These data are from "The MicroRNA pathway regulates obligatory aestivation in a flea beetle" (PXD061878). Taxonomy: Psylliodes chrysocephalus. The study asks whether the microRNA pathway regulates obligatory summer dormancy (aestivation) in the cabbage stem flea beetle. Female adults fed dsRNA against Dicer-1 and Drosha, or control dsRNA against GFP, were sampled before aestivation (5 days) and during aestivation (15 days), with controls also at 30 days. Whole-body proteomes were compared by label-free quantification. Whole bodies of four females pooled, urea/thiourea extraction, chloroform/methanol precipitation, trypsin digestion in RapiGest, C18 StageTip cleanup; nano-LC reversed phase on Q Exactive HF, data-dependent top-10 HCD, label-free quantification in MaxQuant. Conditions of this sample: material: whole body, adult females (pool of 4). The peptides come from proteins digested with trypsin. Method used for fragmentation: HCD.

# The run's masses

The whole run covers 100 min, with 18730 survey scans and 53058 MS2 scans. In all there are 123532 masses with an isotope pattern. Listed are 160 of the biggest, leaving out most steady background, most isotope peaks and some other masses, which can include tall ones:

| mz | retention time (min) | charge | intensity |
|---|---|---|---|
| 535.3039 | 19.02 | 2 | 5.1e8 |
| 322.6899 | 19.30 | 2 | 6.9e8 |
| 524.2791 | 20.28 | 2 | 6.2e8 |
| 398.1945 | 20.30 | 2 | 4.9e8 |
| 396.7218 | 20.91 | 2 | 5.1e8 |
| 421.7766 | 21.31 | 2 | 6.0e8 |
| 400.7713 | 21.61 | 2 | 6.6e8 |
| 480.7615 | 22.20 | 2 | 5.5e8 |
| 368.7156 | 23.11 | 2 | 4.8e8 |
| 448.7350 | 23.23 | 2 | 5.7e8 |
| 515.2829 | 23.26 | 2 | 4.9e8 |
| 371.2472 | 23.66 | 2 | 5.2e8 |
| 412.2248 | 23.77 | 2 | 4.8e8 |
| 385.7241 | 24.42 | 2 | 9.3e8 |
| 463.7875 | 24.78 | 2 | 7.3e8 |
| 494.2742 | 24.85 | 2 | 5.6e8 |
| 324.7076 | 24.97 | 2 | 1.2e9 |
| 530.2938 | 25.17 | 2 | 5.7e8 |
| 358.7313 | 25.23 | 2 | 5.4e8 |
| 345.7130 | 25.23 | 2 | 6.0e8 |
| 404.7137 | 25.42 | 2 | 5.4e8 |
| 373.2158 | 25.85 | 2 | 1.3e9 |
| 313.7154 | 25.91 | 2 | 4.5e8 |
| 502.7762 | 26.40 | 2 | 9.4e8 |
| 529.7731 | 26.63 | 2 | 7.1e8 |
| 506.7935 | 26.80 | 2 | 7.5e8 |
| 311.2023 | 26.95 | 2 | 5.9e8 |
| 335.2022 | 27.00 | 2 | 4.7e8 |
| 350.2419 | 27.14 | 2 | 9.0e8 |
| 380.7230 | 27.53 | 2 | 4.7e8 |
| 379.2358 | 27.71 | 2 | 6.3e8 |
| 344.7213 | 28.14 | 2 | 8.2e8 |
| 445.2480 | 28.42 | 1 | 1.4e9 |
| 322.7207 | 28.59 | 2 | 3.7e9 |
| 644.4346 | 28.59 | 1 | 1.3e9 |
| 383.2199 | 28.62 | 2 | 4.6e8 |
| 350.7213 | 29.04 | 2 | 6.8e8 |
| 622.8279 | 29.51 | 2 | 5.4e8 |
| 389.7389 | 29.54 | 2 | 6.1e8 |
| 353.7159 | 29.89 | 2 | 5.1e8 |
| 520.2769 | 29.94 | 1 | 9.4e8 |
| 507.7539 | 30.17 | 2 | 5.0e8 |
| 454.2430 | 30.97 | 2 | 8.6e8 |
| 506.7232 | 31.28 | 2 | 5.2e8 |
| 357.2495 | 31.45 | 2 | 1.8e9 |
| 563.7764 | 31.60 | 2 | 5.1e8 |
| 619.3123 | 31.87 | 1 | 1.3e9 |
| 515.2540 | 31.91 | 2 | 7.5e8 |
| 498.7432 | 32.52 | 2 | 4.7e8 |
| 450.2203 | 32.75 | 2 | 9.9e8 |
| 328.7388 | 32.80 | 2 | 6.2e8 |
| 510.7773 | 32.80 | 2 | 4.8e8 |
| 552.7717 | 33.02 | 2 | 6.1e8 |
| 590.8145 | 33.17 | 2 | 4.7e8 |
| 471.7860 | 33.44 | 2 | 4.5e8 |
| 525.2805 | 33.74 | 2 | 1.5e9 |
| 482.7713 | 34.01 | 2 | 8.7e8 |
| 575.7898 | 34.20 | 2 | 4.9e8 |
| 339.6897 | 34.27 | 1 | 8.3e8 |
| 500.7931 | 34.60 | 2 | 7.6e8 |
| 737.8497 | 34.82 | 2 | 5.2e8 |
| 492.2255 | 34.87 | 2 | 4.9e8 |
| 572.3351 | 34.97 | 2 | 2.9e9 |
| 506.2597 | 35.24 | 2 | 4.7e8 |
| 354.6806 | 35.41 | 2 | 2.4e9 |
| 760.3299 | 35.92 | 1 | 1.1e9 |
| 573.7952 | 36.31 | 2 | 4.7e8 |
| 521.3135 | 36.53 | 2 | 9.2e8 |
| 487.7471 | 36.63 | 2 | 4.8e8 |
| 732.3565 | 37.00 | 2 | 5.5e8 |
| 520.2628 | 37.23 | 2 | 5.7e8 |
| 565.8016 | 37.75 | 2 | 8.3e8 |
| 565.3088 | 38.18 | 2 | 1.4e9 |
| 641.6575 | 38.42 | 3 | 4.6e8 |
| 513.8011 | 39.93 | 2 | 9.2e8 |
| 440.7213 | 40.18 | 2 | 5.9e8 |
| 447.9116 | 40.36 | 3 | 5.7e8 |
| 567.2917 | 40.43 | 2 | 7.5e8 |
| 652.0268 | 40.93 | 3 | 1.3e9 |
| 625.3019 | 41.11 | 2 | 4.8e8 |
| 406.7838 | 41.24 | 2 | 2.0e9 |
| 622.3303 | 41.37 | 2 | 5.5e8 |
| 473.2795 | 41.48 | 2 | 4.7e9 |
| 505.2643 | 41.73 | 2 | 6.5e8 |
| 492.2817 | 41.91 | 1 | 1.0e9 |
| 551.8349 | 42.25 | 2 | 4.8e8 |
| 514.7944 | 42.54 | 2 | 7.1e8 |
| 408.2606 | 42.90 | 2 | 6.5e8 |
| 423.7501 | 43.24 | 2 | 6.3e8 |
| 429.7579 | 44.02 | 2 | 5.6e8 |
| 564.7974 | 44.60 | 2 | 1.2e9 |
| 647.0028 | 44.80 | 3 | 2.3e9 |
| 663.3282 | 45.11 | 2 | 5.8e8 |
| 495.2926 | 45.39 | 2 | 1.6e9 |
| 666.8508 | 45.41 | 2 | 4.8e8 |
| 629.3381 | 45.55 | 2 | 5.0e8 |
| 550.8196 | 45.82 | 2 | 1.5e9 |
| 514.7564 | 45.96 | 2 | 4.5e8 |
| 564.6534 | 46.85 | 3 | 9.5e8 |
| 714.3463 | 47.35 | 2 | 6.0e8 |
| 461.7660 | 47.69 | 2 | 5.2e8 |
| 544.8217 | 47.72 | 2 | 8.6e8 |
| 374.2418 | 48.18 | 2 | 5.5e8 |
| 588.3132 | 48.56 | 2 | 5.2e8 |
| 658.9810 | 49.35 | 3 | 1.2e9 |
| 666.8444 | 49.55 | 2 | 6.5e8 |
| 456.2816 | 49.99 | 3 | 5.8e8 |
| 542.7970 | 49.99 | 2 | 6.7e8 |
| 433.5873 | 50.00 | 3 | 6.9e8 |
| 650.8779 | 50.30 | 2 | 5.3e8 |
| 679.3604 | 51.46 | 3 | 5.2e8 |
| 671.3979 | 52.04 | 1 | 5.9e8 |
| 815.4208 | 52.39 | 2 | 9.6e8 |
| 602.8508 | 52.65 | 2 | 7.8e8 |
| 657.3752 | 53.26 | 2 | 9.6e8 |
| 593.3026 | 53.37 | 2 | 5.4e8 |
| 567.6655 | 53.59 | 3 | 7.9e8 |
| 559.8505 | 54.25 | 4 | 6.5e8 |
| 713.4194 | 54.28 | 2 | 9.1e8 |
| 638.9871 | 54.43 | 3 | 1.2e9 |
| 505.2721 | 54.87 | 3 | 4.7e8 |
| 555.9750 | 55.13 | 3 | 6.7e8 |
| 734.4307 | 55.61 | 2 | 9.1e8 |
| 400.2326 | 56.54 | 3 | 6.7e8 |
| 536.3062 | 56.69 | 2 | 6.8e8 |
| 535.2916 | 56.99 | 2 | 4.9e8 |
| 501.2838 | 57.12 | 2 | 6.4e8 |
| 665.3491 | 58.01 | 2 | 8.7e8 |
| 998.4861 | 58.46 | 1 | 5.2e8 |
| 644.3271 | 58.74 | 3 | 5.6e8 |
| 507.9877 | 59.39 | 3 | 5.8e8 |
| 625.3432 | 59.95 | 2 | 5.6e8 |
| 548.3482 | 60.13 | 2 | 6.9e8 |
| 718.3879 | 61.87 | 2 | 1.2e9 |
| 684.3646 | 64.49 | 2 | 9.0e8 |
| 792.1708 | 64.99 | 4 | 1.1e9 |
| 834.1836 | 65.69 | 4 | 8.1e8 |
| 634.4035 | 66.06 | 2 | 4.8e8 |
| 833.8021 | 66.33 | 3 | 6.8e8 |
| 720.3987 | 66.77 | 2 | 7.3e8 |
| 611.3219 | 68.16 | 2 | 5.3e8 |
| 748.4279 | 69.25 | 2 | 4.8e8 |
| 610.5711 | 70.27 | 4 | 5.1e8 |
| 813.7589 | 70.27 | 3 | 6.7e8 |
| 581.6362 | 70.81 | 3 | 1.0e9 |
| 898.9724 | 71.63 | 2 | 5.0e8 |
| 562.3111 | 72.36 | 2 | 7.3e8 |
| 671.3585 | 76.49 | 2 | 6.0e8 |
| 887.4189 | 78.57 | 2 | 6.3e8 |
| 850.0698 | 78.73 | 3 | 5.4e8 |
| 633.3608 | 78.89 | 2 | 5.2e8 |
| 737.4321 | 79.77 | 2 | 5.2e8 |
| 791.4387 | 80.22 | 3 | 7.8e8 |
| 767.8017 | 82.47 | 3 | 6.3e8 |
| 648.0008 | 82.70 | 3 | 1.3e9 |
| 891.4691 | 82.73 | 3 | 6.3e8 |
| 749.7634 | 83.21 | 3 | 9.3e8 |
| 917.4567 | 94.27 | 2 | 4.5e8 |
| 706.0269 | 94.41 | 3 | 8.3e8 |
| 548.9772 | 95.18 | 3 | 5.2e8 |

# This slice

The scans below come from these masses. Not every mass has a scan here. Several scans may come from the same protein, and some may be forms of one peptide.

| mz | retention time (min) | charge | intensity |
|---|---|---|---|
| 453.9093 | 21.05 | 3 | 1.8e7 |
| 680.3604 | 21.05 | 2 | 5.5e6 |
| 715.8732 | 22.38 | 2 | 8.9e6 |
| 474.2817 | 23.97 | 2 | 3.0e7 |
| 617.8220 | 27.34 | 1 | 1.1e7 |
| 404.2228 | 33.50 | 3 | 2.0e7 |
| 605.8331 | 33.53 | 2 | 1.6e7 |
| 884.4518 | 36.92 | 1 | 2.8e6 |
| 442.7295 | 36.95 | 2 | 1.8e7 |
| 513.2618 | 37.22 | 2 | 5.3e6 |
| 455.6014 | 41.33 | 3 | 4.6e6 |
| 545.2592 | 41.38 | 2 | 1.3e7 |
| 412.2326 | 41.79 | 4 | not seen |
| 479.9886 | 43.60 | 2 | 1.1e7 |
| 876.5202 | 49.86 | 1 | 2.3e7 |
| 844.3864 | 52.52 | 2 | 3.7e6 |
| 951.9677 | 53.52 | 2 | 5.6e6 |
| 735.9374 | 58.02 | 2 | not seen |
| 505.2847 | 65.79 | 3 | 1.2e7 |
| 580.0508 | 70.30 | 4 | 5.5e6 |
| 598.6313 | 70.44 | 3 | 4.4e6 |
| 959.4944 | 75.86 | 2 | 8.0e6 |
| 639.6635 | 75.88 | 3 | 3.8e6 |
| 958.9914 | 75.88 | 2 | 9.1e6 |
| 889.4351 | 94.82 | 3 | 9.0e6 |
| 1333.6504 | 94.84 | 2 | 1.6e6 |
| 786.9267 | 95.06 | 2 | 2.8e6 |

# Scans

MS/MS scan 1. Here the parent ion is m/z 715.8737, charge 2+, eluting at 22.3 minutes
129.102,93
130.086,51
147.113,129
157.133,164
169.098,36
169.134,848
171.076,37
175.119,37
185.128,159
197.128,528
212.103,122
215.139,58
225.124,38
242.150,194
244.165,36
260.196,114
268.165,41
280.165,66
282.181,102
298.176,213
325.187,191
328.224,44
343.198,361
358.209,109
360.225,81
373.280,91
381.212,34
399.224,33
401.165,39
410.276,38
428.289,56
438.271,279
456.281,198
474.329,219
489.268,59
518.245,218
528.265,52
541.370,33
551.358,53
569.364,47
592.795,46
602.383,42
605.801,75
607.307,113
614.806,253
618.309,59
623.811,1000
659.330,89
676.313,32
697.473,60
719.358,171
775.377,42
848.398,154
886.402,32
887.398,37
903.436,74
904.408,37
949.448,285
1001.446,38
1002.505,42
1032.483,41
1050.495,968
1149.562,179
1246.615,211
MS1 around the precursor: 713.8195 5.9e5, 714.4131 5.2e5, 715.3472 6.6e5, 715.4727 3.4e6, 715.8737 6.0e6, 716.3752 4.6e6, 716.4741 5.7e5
Peak assignments: 623.811 y11++; 1050.495 y9; 169.134 internal PV-CO; 197.128 internal PV; 343.198 y3-NH3; 949.448 y8; 614.806 y11-H2O++; 298.176 internal PVT; 1246.615 y11; 1149.562 y10; 719.358 y6; 157.133 a2; 185.128 b2; 848.398 y7; 147.113 y1; 282.181 b3; 129.102 y1-H2O; 659.330 y12++; 360.225 y3; 280.165 internal PVT-H2O; 489.268 y4; 618.309 y5; 528.265 internal PVTTE; 130.086 y1-NH3; 268.165 internal APV; 1032.483 y9-H2O; 169.098 internal AP; 399.224 internal PVTT
Sequence: IAPVTTETEENVK
Conf.: firm, 99%
Protein: Digestive cysteine proteinase 1 (PSYICH_LOCUS10372, A0A9P0GGN1)

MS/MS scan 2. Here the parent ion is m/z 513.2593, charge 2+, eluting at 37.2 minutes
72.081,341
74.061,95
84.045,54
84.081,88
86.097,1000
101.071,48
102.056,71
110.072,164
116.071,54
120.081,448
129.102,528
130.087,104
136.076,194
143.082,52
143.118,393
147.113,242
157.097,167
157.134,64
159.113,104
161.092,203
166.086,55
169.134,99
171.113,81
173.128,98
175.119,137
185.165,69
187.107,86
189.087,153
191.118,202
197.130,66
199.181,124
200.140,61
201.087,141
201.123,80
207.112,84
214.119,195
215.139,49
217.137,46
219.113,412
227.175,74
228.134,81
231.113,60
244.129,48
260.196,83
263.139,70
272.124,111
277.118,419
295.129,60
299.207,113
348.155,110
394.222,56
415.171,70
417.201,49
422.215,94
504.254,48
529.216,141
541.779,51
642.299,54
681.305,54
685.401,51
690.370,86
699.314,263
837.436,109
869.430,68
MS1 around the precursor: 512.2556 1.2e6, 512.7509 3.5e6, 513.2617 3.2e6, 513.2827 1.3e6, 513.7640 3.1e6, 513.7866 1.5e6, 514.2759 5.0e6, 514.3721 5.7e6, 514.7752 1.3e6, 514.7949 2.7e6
Peak assignments: 86.097 L/I immonium; 129.102 y1-H2O; 120.081 F immonium; 147.113 y1; 161.092 a2; 189.087 b2; 837.436 y7; 130.087 y1-NH3; 74.061 a1; 84.081 K-NH3 immonium; 690.370 y6; 260.196 y2; 504.254 prec-H2O++
Sequence: TSFDDSILK
Conf.: tentative, 60%
Protein: AMP deaminase (PSYICH_LOCUS11992, A0A9P0D8Z4), if the peptide is right

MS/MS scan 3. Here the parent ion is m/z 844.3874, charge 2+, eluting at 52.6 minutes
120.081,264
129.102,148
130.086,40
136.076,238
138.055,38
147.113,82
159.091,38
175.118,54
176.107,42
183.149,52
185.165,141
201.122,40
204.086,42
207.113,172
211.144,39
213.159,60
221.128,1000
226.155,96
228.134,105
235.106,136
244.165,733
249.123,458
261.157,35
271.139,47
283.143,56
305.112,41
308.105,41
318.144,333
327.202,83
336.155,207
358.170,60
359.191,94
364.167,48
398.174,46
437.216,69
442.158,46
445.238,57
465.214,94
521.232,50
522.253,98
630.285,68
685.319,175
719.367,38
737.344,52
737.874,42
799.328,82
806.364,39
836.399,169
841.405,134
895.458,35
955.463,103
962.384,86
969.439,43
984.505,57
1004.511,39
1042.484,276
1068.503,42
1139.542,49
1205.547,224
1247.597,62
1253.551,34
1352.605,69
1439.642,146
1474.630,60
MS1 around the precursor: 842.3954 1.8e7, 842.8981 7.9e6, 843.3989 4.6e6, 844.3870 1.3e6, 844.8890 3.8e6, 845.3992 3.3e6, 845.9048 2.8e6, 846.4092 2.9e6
Peak assignments: 221.128 a2; 244.165 y2; 249.123 b2; 318.144 b3-H2O; 1042.484 y9; 120.081 F immonium; 136.076 Y immonium; 1205.547 y10; 336.155 b3; 685.319 y5; 207.113 internal FS-CO; 129.102 y1-H2O; 1439.642 y12; 235.106 internal FS; 841.405 y7; 955.463 y8; 522.253 y4; 226.155 y2-H2O; 465.214 b4-H2O; 359.191 y3; 147.113 y1; 1352.605 y11; 358.170 internal SNGV; 271.139 internal NGV; 398.174 internal SFY; 442.158 internal YYD; 130.086 y1-NH3
Sequence: TFSFYSNGVYYDPK
Conf.: firm, 99%
Protein: Digestive cysteine proteinase 1 (PSYICH_LOCUS10372, A0A9P0GGN1)

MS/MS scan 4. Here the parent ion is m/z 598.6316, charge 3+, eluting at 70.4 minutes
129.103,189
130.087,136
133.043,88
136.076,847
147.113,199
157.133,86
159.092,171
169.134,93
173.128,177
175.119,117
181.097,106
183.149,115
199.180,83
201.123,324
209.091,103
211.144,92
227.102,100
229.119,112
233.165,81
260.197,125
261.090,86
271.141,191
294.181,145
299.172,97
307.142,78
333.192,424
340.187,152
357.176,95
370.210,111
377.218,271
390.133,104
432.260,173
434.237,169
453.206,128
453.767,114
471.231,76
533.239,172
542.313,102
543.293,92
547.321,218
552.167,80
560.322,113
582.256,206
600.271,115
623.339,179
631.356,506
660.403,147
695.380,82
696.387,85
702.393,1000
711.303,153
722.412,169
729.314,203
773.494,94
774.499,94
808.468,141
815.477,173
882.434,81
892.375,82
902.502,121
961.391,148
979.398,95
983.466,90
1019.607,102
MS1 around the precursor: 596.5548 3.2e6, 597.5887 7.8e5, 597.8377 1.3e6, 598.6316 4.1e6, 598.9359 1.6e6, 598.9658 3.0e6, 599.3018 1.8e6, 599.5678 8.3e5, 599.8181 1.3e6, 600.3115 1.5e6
Peak assignments: 702.393 y6; 136.076 Y immonium; 631.356 y5; 333.192 y2; 201.123 internal SI; 582.256 b5-H2O; 729.314 b6; 147.113 y1; 271.141 internal AAQ; 129.103 y1-H2O; 173.128 internal SI-CO; 432.260 y3; 815.477 y7; 159.092 W immonium; 711.303 b6-H2O; 340.187 b3; 961.391 b8-H2O; 130.087 y1-NH3; 902.502 y8; 600.271 b5; 183.149 internal PL-CO; 560.322 y4; 370.210 internal AAQV; 390.133 internal MEE; 209.091 b2-H2O; 227.102 b2; 299.172 internal AQV; 211.144 internal PL; 543.293 y4-NH3; 261.090 internal ME; 892.375 b7; 471.231 b4
Sequence: EPLMEEYSIAAQVWK
Conf.: firm, 99%
Protein: AMP deaminase (PSYICH_LOCUS11992, A0A9P0D8Z4)

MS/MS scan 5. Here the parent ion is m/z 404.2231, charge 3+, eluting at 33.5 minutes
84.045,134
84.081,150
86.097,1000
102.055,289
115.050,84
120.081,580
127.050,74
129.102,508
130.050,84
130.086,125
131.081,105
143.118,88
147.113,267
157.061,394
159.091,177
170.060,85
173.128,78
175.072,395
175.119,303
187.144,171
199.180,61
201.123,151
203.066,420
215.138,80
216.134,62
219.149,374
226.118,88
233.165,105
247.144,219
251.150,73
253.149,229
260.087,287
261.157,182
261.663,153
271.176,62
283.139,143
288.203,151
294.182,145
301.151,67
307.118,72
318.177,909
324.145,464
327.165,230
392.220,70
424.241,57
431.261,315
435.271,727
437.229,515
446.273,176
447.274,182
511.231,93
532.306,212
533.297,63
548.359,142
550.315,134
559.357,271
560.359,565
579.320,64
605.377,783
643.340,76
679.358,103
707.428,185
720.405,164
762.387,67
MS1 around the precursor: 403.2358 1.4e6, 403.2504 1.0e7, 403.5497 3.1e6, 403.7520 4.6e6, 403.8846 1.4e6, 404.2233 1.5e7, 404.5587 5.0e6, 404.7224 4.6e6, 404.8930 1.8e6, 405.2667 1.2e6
Peak assignments: 86.097 L/I immonium; 318.177 y3; 437.229 b3; 129.102 y1-H2O; 324.145 b2; 431.261 y4; 102.055 E immonium; 147.113 y1; 532.306 y5; 261.157 y2; 159.091 W immonium; 84.081 K-NH3 immonium; 84.045 E-H2O immonium; 550.315 b4; 130.086 y1-NH3; 131.081 y2++; 679.358 b5; 643.340 y6-H2O; 301.151 y3-NH3; 762.387 b6-H2O; 216.134 y4++
Sequence: WHLIETIGNK
Conf.: firm, 99%
Protein: Digestive cysteine proteinase 1 (PSYICH_LOCUS10372, A0A9P0GGN1)

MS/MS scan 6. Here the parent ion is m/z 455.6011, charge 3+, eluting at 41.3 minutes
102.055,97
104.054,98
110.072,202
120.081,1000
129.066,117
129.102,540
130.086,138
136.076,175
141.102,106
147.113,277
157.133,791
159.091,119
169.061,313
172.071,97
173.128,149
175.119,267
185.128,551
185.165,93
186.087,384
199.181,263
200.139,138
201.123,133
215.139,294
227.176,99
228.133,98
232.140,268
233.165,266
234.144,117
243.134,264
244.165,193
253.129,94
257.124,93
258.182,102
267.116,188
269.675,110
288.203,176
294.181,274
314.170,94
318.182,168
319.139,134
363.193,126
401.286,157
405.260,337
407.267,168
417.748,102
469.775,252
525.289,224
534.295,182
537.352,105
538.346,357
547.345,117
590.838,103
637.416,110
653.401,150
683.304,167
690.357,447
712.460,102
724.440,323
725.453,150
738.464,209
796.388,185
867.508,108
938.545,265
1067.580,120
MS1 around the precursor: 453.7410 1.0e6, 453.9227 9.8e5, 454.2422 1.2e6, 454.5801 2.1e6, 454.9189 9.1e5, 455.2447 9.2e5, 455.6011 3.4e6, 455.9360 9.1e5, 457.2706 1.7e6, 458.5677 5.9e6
Peak assignments: 157.133 a2; 185.128 b2; 538.346 y4; 175.119 y1; 938.545 y8; 469.775 y8++; 525.289 y9-H2O++; 738.464 y6; 110.072 H immonium; 534.295 y9++; 288.203 y2; 401.286 y3; 1067.580 y9; 637.416 y5; 269.675 y4++; 867.508 y7; 590.838 y10++; 102.055 E immonium; 314.170 internal ALE
Sequence: LALEAETVHLIR
Conf.: firm, 99%
Protein: Armadillo repeat-containing protein gudu (PSYICH_LOCUS2735, A0A9P0G826)
Another precursor seems to contribute: GQAFVIFK, charge 2, m/z 455.26; its peaks: 147.113 y1; 186.087 b2; 257.124 b3; 294.181 y2; 407.267 y3; 653.401 y5; 724.440 y6

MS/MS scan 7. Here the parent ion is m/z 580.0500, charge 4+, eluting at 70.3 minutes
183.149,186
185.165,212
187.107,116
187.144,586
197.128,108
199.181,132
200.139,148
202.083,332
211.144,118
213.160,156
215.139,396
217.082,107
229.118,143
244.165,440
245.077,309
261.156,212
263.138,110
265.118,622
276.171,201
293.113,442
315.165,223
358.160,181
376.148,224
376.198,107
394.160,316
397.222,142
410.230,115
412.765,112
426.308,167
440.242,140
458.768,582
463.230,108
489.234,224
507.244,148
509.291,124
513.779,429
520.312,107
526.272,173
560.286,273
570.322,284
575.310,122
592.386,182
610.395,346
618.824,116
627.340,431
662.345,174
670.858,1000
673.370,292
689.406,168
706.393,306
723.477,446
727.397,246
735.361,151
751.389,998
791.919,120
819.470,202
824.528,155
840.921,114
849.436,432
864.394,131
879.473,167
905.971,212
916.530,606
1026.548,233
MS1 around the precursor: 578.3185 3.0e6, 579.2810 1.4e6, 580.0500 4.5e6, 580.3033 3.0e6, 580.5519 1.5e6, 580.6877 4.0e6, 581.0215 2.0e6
Peak assignments: 670.858 y11++; 751.389 y6; 265.118 a2; 187.144 internal TL-CO; 293.113 b2; 849.436 y14++; 627.340 y10++; 513.779 y8++; 215.139 internal TL; 202.083 internal SN; 394.160 b3; 245.077 internal DE; 570.322 y9++; 727.397 y12++; 1026.548 y8; 376.148 b3-H2O; 489.234 b4-H2O; 315.165 internal LSN; 261.156 y2; 905.971 y15++; 276.171 internal FK; 358.160 internal IDE; 662.345 y11-NH3++; 526.272 y4; 879.473 y7; 735.361 b6; 507.244 b4; 229.118 internal ID; 440.242 y7++; 864.394 b7; 791.919 y13++; 618.824 y10-NH3++; 840.921 y14-NH3++; 197.128 internal TL-H2O; 376.198 y6++; 217.082 internal DE-CO
Sequence: YETLIDELSNIFKPQHQNK
Conf.: firm, 99%
Protein: AMP deaminase (PSYICH_LOCUS11992, A0A9P0D8Z4)

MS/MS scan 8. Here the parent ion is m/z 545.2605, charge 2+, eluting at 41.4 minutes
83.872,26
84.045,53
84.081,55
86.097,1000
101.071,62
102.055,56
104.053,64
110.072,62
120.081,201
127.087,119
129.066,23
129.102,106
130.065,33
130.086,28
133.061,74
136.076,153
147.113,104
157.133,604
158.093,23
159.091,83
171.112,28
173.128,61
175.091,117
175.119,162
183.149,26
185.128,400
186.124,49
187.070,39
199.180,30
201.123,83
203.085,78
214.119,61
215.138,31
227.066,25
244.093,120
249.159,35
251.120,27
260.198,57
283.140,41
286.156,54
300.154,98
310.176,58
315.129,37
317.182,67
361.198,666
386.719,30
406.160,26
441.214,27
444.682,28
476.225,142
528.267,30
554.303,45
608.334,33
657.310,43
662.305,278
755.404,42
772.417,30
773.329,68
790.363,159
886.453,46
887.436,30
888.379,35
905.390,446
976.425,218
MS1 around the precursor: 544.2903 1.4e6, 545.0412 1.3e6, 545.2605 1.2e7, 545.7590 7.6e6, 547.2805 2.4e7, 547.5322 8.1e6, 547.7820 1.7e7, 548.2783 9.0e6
Peak assignments: 86.097 L/I immonium; 361.198 y2; 157.133 a2; 905.390 y6; 185.128 b2; 662.305 y4; 976.425 y7; 175.119 y1; 790.363 y5; 476.225 y3; 244.093 internal DQ; 300.154 b3; 159.091 W immonium; 773.329 y5-NH3; 101.071 Q immonium; 84.045 Q-NH3 immonium; 187.070 internal AD; 315.129 internal ADQ; 444.682 y6-NH3++; 158.093 y1-NH3
Sequence: LADQWDWR
Conf.: firm, 99%
Protein: Digestive cysteine proteinase 1 (PSYICH_LOCUS10372, A0A9P0GGN1)

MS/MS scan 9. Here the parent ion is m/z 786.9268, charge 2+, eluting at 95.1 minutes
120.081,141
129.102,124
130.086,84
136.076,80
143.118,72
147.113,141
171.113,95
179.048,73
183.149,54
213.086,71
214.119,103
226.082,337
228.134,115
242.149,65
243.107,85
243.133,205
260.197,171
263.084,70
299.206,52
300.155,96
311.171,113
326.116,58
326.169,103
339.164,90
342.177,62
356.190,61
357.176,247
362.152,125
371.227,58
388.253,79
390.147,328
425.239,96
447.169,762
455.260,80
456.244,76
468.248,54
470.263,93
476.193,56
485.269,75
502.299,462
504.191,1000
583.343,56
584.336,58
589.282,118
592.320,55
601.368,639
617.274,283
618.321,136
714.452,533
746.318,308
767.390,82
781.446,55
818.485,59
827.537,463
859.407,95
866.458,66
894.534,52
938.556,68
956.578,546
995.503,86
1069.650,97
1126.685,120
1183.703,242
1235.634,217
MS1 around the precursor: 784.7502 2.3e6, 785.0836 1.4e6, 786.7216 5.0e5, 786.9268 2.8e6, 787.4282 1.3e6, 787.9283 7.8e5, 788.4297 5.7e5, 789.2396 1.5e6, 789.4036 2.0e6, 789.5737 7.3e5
Peak assignments: 504.191 b5; 447.169 b4; 601.368 y5; 956.578 y8; 714.452 y6; 827.537 y7; 502.299 y4; 390.147 b3; 746.318 b7; 617.274 b6; 357.176 internal GGLE; 1183.703 y11; 243.133 internal LE; 260.197 y2; 147.113 y1; 120.081 F immonium; 362.152 a3; 129.102 y1-H2O; 1126.685 y10; 589.282 a6; 228.134 internal GGL; 214.119 internal VN; 300.155 internal GLE; 171.113 internal GL; 859.407 b8; 243.107 internal NQ; 130.086 y1-NH3; 455.260 internal IVNQ; 388.253 y3; 485.269 y4-NH3; 143.118 internal GL-CO; 263.084 a2; 242.149 internal QL; 342.177 internal VNQ; 371.227 y3-NH3; 584.336 y5-NH3; 476.193 a5
Sequence: C[Pyro-carbamidomethyl]FVGGLELIVNQLK
Conf.: fair, 70%
Protein: Armadillo repeat-containing protein gudu (PSYICH_LOCUS2735, A0A9P0G826), if the peptide is right

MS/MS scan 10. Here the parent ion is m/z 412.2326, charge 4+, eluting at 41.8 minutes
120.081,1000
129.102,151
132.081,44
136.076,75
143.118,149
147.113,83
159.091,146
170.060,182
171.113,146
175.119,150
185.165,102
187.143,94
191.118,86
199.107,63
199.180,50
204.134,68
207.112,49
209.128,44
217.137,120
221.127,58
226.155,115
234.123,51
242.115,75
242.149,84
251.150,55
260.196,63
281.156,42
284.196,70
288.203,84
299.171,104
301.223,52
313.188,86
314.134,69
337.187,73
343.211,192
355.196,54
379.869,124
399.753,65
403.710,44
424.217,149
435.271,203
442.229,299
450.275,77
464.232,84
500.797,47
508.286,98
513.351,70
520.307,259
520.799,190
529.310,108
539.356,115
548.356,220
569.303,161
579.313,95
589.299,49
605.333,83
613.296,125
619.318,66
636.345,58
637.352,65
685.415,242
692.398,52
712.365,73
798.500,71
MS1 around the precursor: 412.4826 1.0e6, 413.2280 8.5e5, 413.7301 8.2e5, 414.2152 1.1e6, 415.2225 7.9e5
Peak assignments: 120.081 F immonium; 442.229 b4; 520.307 y9-H2O++; 685.415 y5; 548.356 y4; 435.271 y3; 343.211 y5++; 520.799 y9-NH3++; 175.119 y1; 424.217 b4-H2O; 226.155 b2; 529.310 y9++; 288.203 y2; 450.275 y7++; 337.187 b3-H2O; 798.500 y6; 314.134 internal PES; 637.352 y11-H2O++; 399.753 y6++; 251.150 internal LH; 355.196 b3; 589.299 b5; 500.797 y8++; 209.128 b2-NH3
Sequence: KPESFGTTLHIFLR
Conf.: firm, 99%
Protein: Ubiquitin-like domain-containing protein (PSYICH_LOCUS5946, A0A9P0CQI0)

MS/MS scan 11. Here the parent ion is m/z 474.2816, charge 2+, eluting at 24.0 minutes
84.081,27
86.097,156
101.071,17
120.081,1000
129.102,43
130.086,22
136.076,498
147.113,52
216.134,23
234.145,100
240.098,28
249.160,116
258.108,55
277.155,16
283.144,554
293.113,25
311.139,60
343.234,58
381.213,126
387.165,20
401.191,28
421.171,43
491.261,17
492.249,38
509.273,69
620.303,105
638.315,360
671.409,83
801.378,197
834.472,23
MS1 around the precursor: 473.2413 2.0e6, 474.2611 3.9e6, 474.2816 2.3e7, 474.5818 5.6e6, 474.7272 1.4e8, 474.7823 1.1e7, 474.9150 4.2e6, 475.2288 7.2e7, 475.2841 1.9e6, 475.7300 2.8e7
Peak assignments: 136.076 Y immonium; 86.097 L/I immonium; 249.160 a2; 671.409 y7; 343.234 y3; 147.113 y1; 129.102 y1-H2O; 84.081 K-NH3 immonium; 834.472 y8; 130.086 y1-NH3; 277.155 b2
Sequence: IYGAVTPVK
Conf.: fair, 65%
Alternative assignments: LYGAVTPVK [speculative, 35%]
Protein: Digestive cysteine proteinase 1 (PSYICH_LOCUS10372, A0A9P0GGN1)
Another precursor seems to contribute: FYEQFSK, charge 2, m/z 474.73; its peaks: 234.145 y2; 311.139 b2; 381.213 y3; 509.273 y4; 638.315 y5; 801.378 y6

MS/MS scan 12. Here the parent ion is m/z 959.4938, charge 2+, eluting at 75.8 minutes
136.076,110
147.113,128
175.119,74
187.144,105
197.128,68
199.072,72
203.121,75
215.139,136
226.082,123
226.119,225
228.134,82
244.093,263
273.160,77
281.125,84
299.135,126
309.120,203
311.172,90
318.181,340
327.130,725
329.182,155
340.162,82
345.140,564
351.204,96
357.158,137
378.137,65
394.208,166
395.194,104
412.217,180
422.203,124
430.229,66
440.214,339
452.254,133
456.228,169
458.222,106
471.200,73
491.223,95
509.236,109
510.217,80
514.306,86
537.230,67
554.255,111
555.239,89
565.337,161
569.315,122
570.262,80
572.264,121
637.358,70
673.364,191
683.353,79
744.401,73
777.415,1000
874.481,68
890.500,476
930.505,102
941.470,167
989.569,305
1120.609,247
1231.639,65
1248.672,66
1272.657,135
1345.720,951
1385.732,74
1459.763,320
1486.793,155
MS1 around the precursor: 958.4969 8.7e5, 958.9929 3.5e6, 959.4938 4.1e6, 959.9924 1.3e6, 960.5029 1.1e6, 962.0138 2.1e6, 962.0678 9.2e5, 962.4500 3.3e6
Peak assignments: 777.415 y7; 1345.720 y12; 327.130 b3-H2O; 345.140 b3; 890.500 y8; 440.214 b4-H2O; 1459.763 y13; 989.569 y9; 244.093 b2; 1120.609 y10; 226.119 internal PQ; 673.364 y12++; 456.228 internal PQMV; 565.337 y5; 329.182 internal NTI; 357.158 internal PQM; 215.139 internal TI; 452.254 y4; 147.113 y1; 226.082 b2-H2O; 569.315 internal PQMVL; 572.264 b5; 554.255 b5-H2O; 458.222 b4; 187.144 internal TI-CO; 351.204 y3; 311.172 internal NTI-H2O; 555.239 b5-NH3; 340.162 internal NPQ; 228.134 internal IN; 471.200 internal NPQM; 197.128 internal TI-H2O; 430.229 a4; 1248.672 y11; 1231.639 y11-NH3
Sequence: ENTINPQMVLPDLTGFK selected as M+1
Conf.: firm, 99%
Protein: Digestive cysteine proteinase 1 (PSYICH_LOCUS10372, A0A9P0GGN1)

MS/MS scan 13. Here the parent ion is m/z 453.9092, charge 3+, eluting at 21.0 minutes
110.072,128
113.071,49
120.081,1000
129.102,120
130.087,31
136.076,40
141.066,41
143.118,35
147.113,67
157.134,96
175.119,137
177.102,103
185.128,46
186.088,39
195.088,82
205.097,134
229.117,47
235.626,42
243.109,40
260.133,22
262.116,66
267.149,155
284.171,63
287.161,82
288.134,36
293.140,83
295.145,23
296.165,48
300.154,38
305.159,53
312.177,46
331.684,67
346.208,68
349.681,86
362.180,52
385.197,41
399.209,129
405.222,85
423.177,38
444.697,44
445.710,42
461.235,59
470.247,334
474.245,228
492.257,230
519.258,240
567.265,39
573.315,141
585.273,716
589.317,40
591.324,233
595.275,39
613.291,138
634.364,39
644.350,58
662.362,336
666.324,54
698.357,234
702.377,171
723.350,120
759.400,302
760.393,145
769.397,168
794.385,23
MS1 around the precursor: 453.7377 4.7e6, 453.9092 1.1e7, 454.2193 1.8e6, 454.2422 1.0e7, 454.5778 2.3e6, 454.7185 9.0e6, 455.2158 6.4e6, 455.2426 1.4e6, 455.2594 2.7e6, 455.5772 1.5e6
Peak assignments: 585.273 y5; 662.362 b7; 470.247 y4; 698.357 y6; 591.324 b6; 492.257 b5; 474.245 b5-H2O; 769.397 y7; 573.315 b6-H2O; 175.119 y1; 399.209 y3; 110.072 H immonium; 157.134 internal AI-CO; 349.681 y6++; 405.222 b4; 293.140 y5++; 287.161 b6-H2O++; 195.088 b2; 331.684 b7++; 644.350 b7-H2O; 296.165 b6++; 229.117 internal ID; 185.128 internal AI; 312.177 y2; 235.626 y4++; 385.197 y7++; 634.364 a7; 567.265 y5-H2O; 300.154 internal AID
Sequence: HGPISVAIDASHR
Conf.: firm, 99%
Protein: Digestive cysteine proteinase 1 (PSYICH_LOCUS10372, A0A9P0GGN1)
Another precursor seems to contribute: FGGALDGAAK, charge 2, m/z 453.74; its peaks: 147.113 y1; 205.097 b2; 262.116 b3; 346.208 y4; 461.235 y5; 702.377 y8; 759.400 y9

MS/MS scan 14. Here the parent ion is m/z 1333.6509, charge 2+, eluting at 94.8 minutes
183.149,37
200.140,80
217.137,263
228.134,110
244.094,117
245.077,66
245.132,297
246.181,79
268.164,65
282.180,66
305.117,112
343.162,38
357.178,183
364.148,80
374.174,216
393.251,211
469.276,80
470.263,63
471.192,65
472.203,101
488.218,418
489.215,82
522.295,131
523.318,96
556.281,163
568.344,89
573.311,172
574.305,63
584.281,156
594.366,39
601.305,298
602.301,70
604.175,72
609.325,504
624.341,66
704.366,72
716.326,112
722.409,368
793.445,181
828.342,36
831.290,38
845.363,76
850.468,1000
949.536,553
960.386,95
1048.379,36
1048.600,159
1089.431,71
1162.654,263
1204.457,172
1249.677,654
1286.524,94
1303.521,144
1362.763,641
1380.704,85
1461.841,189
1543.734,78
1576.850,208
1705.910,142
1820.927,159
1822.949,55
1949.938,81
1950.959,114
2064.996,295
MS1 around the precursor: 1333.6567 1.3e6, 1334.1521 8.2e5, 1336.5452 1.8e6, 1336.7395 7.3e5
Peak assignments: 850.468 y8; 1249.677 y12; 1362.763 y13; 949.536 y9; 609.325 y5; 488.218 b4; 722.409 y6; 601.305 b5; 245.132 b2; 2064.996 y19; 1162.654 y11; 217.137 a2; 374.174 b3; 393.251 y3; 1576.850 y15; 1461.841 y14; 357.178 internal LEN; 793.445 y7; 1204.457 b10; 1048.600 y10; 1820.927 y17; 584.281 b5-NH3; 1303.521 b11; 1705.910 y16; 522.295 y4; 244.094 internal EN; 716.326 b6; 228.134 internal NI; 472.203 internal ENID; 960.386 b8; 1286.524 b11-NH3; 1949.938 y18; 364.148 internal SEF; 200.140 internal NI-CO; 246.181 y2; 845.363 b7; 1089.431 b9; 245.077 internal DE; 471.192 b4-NH3; 470.263 internal LENI; 343.162 internal NID; 828.342 b7-NH3
Sequence: MLENIDEDEDVLSNVVGALSEFVK selected as M+1
Conf.: firm, 99%
Protein: Armadillo repeat-containing protein gudu (PSYICH_LOCUS2735, A0A9P0G826)

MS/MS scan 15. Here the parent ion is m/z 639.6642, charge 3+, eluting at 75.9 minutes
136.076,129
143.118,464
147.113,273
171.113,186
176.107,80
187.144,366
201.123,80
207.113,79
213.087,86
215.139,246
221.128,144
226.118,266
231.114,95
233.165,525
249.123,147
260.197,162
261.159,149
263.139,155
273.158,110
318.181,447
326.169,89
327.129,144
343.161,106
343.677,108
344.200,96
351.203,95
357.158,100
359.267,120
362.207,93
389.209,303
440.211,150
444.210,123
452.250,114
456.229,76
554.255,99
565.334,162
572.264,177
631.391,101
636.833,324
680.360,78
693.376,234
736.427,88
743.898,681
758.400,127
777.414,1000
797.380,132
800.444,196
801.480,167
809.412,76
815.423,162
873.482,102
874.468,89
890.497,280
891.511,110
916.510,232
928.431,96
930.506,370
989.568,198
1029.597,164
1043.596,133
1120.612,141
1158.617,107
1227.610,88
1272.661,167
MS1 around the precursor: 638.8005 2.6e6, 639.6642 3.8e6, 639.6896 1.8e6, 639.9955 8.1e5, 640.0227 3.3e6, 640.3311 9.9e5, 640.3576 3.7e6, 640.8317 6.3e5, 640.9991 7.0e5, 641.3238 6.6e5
Peak assignments: 777.414 y7; 389.209 y7++; 890.497 y8; 147.113 y1; 989.568 y9; 572.264 b5; 565.334 y5; 440.211 b4-H2O; 327.129 b3-H2O; 1120.612 y10; 797.380 b7; 452.250 y4; 357.158 internal PQM; 554.255 b5-H2O; 344.200 internal MVL; 351.203 y3; 326.169 internal LPD; 176.107 y3++; 680.360 y6; 456.229 internal PQMV
Sequence: ENTINPQMVLPDLTGFK
Conf.: firm, 99%
Protein: Digestive cysteine proteinase 1 (PSYICH_LOCUS10372, A0A9P0GGN1)

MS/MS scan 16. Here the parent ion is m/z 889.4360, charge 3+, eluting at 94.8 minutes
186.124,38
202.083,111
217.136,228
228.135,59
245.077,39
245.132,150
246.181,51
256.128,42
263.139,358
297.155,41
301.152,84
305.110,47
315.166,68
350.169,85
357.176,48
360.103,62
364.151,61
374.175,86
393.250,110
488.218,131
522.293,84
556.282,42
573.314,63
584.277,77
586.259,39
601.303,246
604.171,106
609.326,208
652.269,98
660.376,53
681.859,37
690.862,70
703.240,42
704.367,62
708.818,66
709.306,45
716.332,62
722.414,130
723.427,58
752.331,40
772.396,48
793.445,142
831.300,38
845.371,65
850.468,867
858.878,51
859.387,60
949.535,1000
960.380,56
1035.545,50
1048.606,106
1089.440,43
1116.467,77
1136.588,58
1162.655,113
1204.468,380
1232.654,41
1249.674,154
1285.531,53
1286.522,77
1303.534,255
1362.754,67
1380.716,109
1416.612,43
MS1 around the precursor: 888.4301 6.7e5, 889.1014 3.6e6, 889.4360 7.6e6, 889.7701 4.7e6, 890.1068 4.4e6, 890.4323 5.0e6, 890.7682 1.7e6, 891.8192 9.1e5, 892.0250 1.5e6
Peak assignments: 949.535 y9; 850.468 y8; 1204.468 b10; 1303.534 b11; 601.303 b5; 217.136 a2; 609.326 y5; 1249.674 y12; 245.132 b2; 793.445 y7; 488.218 b4; 722.414 y6; 1162.655 y11; 202.083 internal SN; 393.250 y3; 1048.606 y10; 374.175 b3; 522.293 y4; 301.152 internal SNV; 1286.522 b11-NH3; 584.277 b5-NH3; 315.166 internal LSN; 1362.754 y13; 845.371 b7; 573.314 y11-NH3++; 716.332 b6; 360.103 internal DED; 364.151 internal SEF; 228.135 internal NI; 1285.531 b11-H2O; 246.181 y2; 357.176 internal LEN; 1416.612 b12; 1089.440 b9; 1232.654 y12-NH3; 297.155 internal LSN-H2O; 245.077 internal DE
Sequence: MLENIDEDEDVLSNVVGALSEFVK selected as M+1
Conf.: firm, 99%
Protein: Armadillo repeat-containing protein gudu (PSYICH_LOCUS2735, A0A9P0G826)

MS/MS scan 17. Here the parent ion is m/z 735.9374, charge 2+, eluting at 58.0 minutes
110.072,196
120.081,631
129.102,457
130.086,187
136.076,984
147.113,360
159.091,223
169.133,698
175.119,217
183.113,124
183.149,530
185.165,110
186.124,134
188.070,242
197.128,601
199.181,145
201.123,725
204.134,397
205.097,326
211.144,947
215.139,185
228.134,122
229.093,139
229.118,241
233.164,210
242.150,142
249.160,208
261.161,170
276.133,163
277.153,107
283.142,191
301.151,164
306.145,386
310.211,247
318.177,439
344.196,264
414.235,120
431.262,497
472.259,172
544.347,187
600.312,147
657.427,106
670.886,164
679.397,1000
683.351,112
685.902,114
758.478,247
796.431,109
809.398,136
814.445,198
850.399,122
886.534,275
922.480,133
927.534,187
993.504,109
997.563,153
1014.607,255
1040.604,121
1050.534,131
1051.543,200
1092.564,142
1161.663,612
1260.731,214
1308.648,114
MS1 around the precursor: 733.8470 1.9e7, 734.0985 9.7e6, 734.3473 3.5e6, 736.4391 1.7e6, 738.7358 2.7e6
Peak assignments: 679.397 y12++; 211.144 b2; 169.133 internal PV-CO; 120.081 F immonium; 1161.663 y10; 197.128 internal PV; 183.149 a2; 431.262 y4; 129.102 y1-H2O; 318.177 y3; 204.134 y2; 147.113 y1; 886.534 y8; 344.196 internal PVF; 758.478 y7; 310.211 b3; 1260.731 y11; 814.445 b7; 544.347 y5; 130.086 y1-NH3; 927.534 b8; 215.139 internal TL; 472.259 internal PVFQ; 670.886 y12-NH3++; 301.151 y3-NH3; 276.133 internal FQ; 997.563 y9-NH3; 600.312 internal PVFQQ; 186.124 y2-H2O; 228.134 internal LN; 1040.604 b9; 414.235 y4-NH3; 796.431 b7-H2O; 657.427 y6
Sequence: IPVFQQTLILNGK
Conf.: firm, 99%
Protein: Ubiquitin-like domain-containing protein (PSYICH_LOCUS5946, A0A9P0CQI0)

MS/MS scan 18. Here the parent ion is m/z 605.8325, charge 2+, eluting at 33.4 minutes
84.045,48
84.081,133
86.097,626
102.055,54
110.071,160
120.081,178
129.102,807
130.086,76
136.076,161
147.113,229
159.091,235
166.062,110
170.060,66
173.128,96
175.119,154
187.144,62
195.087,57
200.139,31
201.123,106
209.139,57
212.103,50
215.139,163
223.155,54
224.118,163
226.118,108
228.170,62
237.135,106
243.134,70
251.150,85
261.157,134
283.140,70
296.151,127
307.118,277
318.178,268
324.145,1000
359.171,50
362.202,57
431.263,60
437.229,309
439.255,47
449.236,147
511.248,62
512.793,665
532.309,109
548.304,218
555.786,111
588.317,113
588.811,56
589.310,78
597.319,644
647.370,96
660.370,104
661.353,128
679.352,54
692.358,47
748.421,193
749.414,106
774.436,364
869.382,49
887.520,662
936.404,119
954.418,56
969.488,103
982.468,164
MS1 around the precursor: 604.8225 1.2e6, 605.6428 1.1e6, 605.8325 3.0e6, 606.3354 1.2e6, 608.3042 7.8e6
Same neutral mass as scan 5, at another charge and at about the same time. Recurring here: scan 5's b2, b3, b5, y1, y2, y3, y4 and y5.
Peak assignments: 324.145 b2; 129.102 y1-H2O; 512.793 y9++; 887.520 y8; 597.319 prec-NH3++; 86.097 L/I immonium; 774.436 y7; 437.229 b3; 318.178 y3; 159.091 W immonium; 147.113 y1; 215.139 internal TI; 110.071 H immonium; 261.157 y2; 84.081 K-NH3 immonium; 661.353 y6; 296.151 a2; 532.309 y5; 251.150 internal HL; 130.086 y1-NH3; 243.134 internal IE; 187.144 internal TI-CO; 431.263 y4; 223.155 internal HL-CO; 679.352 b5; 102.055 E immonium; 84.045 E-H2O immonium
Sequence: WHLIETIGNK
Conf.: firm, 99%
Protein: Digestive cysteine proteinase 1 (PSYICH_LOCUS10372, A0A9P0GGN1)

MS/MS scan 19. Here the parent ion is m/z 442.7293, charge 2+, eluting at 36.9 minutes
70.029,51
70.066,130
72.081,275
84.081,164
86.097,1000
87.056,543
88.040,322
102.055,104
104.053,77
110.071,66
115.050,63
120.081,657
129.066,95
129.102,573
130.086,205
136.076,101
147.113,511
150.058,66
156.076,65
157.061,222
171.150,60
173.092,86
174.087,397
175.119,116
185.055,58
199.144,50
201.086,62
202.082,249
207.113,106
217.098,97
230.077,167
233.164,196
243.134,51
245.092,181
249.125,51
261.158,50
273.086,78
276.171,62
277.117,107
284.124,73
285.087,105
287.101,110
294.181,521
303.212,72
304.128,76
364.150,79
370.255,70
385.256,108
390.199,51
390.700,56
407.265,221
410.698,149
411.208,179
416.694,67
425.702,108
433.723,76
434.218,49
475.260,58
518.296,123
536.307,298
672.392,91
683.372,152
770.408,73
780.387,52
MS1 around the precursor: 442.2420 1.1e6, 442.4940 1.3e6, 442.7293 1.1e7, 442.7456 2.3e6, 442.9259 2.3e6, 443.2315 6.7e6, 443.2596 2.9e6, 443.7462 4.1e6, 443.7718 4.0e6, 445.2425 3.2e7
Peak assignments: 86.097 L/I immonium; 120.081 F immonium; 129.102 y1-H2O; 87.056 a1; 294.181 y2; 147.113 y1; 174.087 a2; 536.307 y4; 202.082 b2; 407.265 y3; 130.086 y1-NH3; 233.164 internal IF-CO; 84.081 K-NH3 immonium; 683.372 y5; 518.296 y4-H2O; 277.117 internal FE; 102.055 E immonium; 364.150 internal SFE; 433.723 prec-H2O++; 770.408 y6; 276.171 y2-H2O; 185.055 b2-NH3; 249.125 internal FE-CO; 243.134 internal EI; 390.199 internal FEI; 261.158 internal IF; 434.218 prec-NH3++
Sequence: NSFEIFK
Conf.: firm, 99%
Protein: MD-2-related lipid-recognition domain-containing protein (PSYICH_LOCUS2449, A0A9P0CLE4)

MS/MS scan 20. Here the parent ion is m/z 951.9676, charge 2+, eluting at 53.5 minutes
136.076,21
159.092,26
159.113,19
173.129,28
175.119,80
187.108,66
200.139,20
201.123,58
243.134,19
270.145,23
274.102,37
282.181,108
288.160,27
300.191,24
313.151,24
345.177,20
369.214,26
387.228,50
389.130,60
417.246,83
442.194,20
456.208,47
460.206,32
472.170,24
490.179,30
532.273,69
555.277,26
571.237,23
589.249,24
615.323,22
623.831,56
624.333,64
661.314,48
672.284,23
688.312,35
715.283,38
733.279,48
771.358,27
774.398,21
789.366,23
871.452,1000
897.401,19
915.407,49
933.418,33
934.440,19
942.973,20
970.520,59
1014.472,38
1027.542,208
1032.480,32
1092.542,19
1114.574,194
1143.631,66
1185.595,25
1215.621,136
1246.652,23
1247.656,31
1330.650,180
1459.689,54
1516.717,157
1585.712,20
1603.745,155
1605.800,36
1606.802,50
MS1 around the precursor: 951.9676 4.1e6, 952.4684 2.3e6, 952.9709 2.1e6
Peak assignments: 871.452 y7; 1027.542 y9; 1114.574 y10; 1330.650 y12; 1516.717 y14; 1603.745 y15; 1215.621 y11; 282.181 b3-H2O; 417.246 y3; 175.119 y1; 532.273 y4; 187.108 b2; 389.130 internal SGED; 970.520 y8; 201.123 internal SI; 1459.689 y13; 387.228 b4; 915.407 b10-H2O; 661.314 y5; 1014.472 b11-H2O; 274.102 internal SGE; 688.312 b7; 933.418 b10; 1032.480 b11; 173.129 internal SI-CO; 771.358 b8-H2O; 555.277 b6-H2O; 369.214 b4-H2O; 300.191 b3; 789.366 b8; 774.398 y6; 345.177 internal SISG; 159.113 a2; 243.134 internal LE
Sequence: VSISGEDTSGVPLEDLER
Conf.: firm, 99%
Protein: AMP deaminase (PSYICH_LOCUS11992, A0A9P0D8Z4)

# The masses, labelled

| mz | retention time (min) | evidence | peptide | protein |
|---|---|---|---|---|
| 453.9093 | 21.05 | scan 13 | HGPISVAIDASHR | Digestive cysteine proteinase 1 (A0A9P0GGN1) |
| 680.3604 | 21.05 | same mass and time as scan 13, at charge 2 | HGPISVAIDASHR | Digestive cysteine proteinase 1 (A0A9P0GGN1) |
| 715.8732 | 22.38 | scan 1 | IAPVTTETEENVK | Digestive cysteine proteinase 1 (A0A9P0GGN1) |
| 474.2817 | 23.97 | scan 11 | IYGAVTPVK (I or L uncertain) | Digestive cysteine proteinase 1 (A0A9P0GGN1) |
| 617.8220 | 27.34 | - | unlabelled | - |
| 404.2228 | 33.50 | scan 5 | WHLIETIGNK | Digestive cysteine proteinase 1 (A0A9P0GGN1) |
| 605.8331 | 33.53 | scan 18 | WHLIETIGNK | Digestive cysteine proteinase 1 (A0A9P0GGN1) |
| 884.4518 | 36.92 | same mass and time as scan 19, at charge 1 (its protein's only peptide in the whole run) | NSFEIFK | MD-2-related lipid-recognition domain-containing protein (A0A9P0CLE4) (rests on one peptide) |
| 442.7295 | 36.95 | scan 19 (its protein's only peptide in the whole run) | NSFEIFK | MD-2-related lipid-recognition domain-containing protein (A0A9P0CLE4) (rests on one peptide) |
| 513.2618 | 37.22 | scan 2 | TSFDDSILK (uncertain) | AMP deaminase (A0A9P0D8Z4), if the peptide is right |
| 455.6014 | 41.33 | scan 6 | LALEAETVHLIR | Armadillo repeat-containing protein gudu (A0A9P0G826) |
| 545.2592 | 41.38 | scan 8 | LADQWDWR | Digestive cysteine proteinase 1 (A0A9P0GGN1) |
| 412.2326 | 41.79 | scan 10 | KPESFGTTLHIFLR | Ubiquitin-like domain-containing protein (A0A9P0CQI0) |
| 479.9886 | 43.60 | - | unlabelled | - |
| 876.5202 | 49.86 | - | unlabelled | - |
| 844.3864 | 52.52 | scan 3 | TFSFYSNGVYYDPK | Digestive cysteine proteinase 1 (A0A9P0GGN1) |
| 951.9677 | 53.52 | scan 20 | VSISGEDTSGVPLEDLER | AMP deaminase (A0A9P0D8Z4) |
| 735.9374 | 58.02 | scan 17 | IPVFQQTLILNGK | Ubiquitin-like domain-containing protein (A0A9P0CQI0) |
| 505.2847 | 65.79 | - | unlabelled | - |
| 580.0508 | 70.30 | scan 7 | YETLIDELSNIFKPQHQNK | AMP deaminase (A0A9P0D8Z4) |
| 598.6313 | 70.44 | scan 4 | EPLMEEYSIAAQVWK | AMP deaminase (A0A9P0D8Z4) |
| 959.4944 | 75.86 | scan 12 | ENTINPQMVLPDLTGFK selected as M+1 | Digestive cysteine proteinase 1 (A0A9P0GGN1) |
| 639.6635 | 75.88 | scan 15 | ENTINPQMVLPDLTGFK | Digestive cysteine proteinase 1 (A0A9P0GGN1) |
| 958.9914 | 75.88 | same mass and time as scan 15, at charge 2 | ENTINPQMVLPDLTGFK | Digestive cysteine proteinase 1 (A0A9P0GGN1) |
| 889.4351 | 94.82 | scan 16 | MLENIDEDEDVLSNVVGALSEFVK selected as M+1 | Armadillo repeat-containing protein gudu (A0A9P0G826) |
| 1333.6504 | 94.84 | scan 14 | MLENIDEDEDVLSNVVGALSEFVK selected as M+1 | Armadillo repeat-containing protein gudu (A0A9P0G826) |
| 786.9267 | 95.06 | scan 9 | C[Pyro-carbamidomethyl]FVGGLELIVNQLK (uncertain) | Armadillo repeat-containing protein gudu (A0A9P0G826), if the peptide is right |

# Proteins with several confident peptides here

- Scans 1, 3, 5, 8, 11, 12, 13, 15 and 18: 7 peptides of Digestive cysteine proteinase 1 (PSYICH_LOCUS10372, A0A9P0GGN1). These scans cover residues 94-106, 116-132, 147-156, 341-357 and 472-498 of its 560 residues.
- Scans 4, 7 and 20: 3 peptides of AMP deaminase (PSYICH_LOCUS11992, A0A9P0D8Z4). These scans cover residues 123-140, 649-663 and 719-737 of its 742 residues. Scan 2 may belong here too.
- Scans 6, 14 and 16: 2 peptides of Armadillo repeat-containing protein gudu (PSYICH_LOCUS2735, A0A9P0G826). These scans cover residues 371-394 and 643-654 of its 663 residues. Scan 9 may belong here too.
- Scans 10 and 17: 2 peptides of Ubiquitin-like domain-containing protein (PSYICH_LOCUS5946, A0A9P0CQI0). These scans cover residues 36-48 and 74-87 of its 131 residues.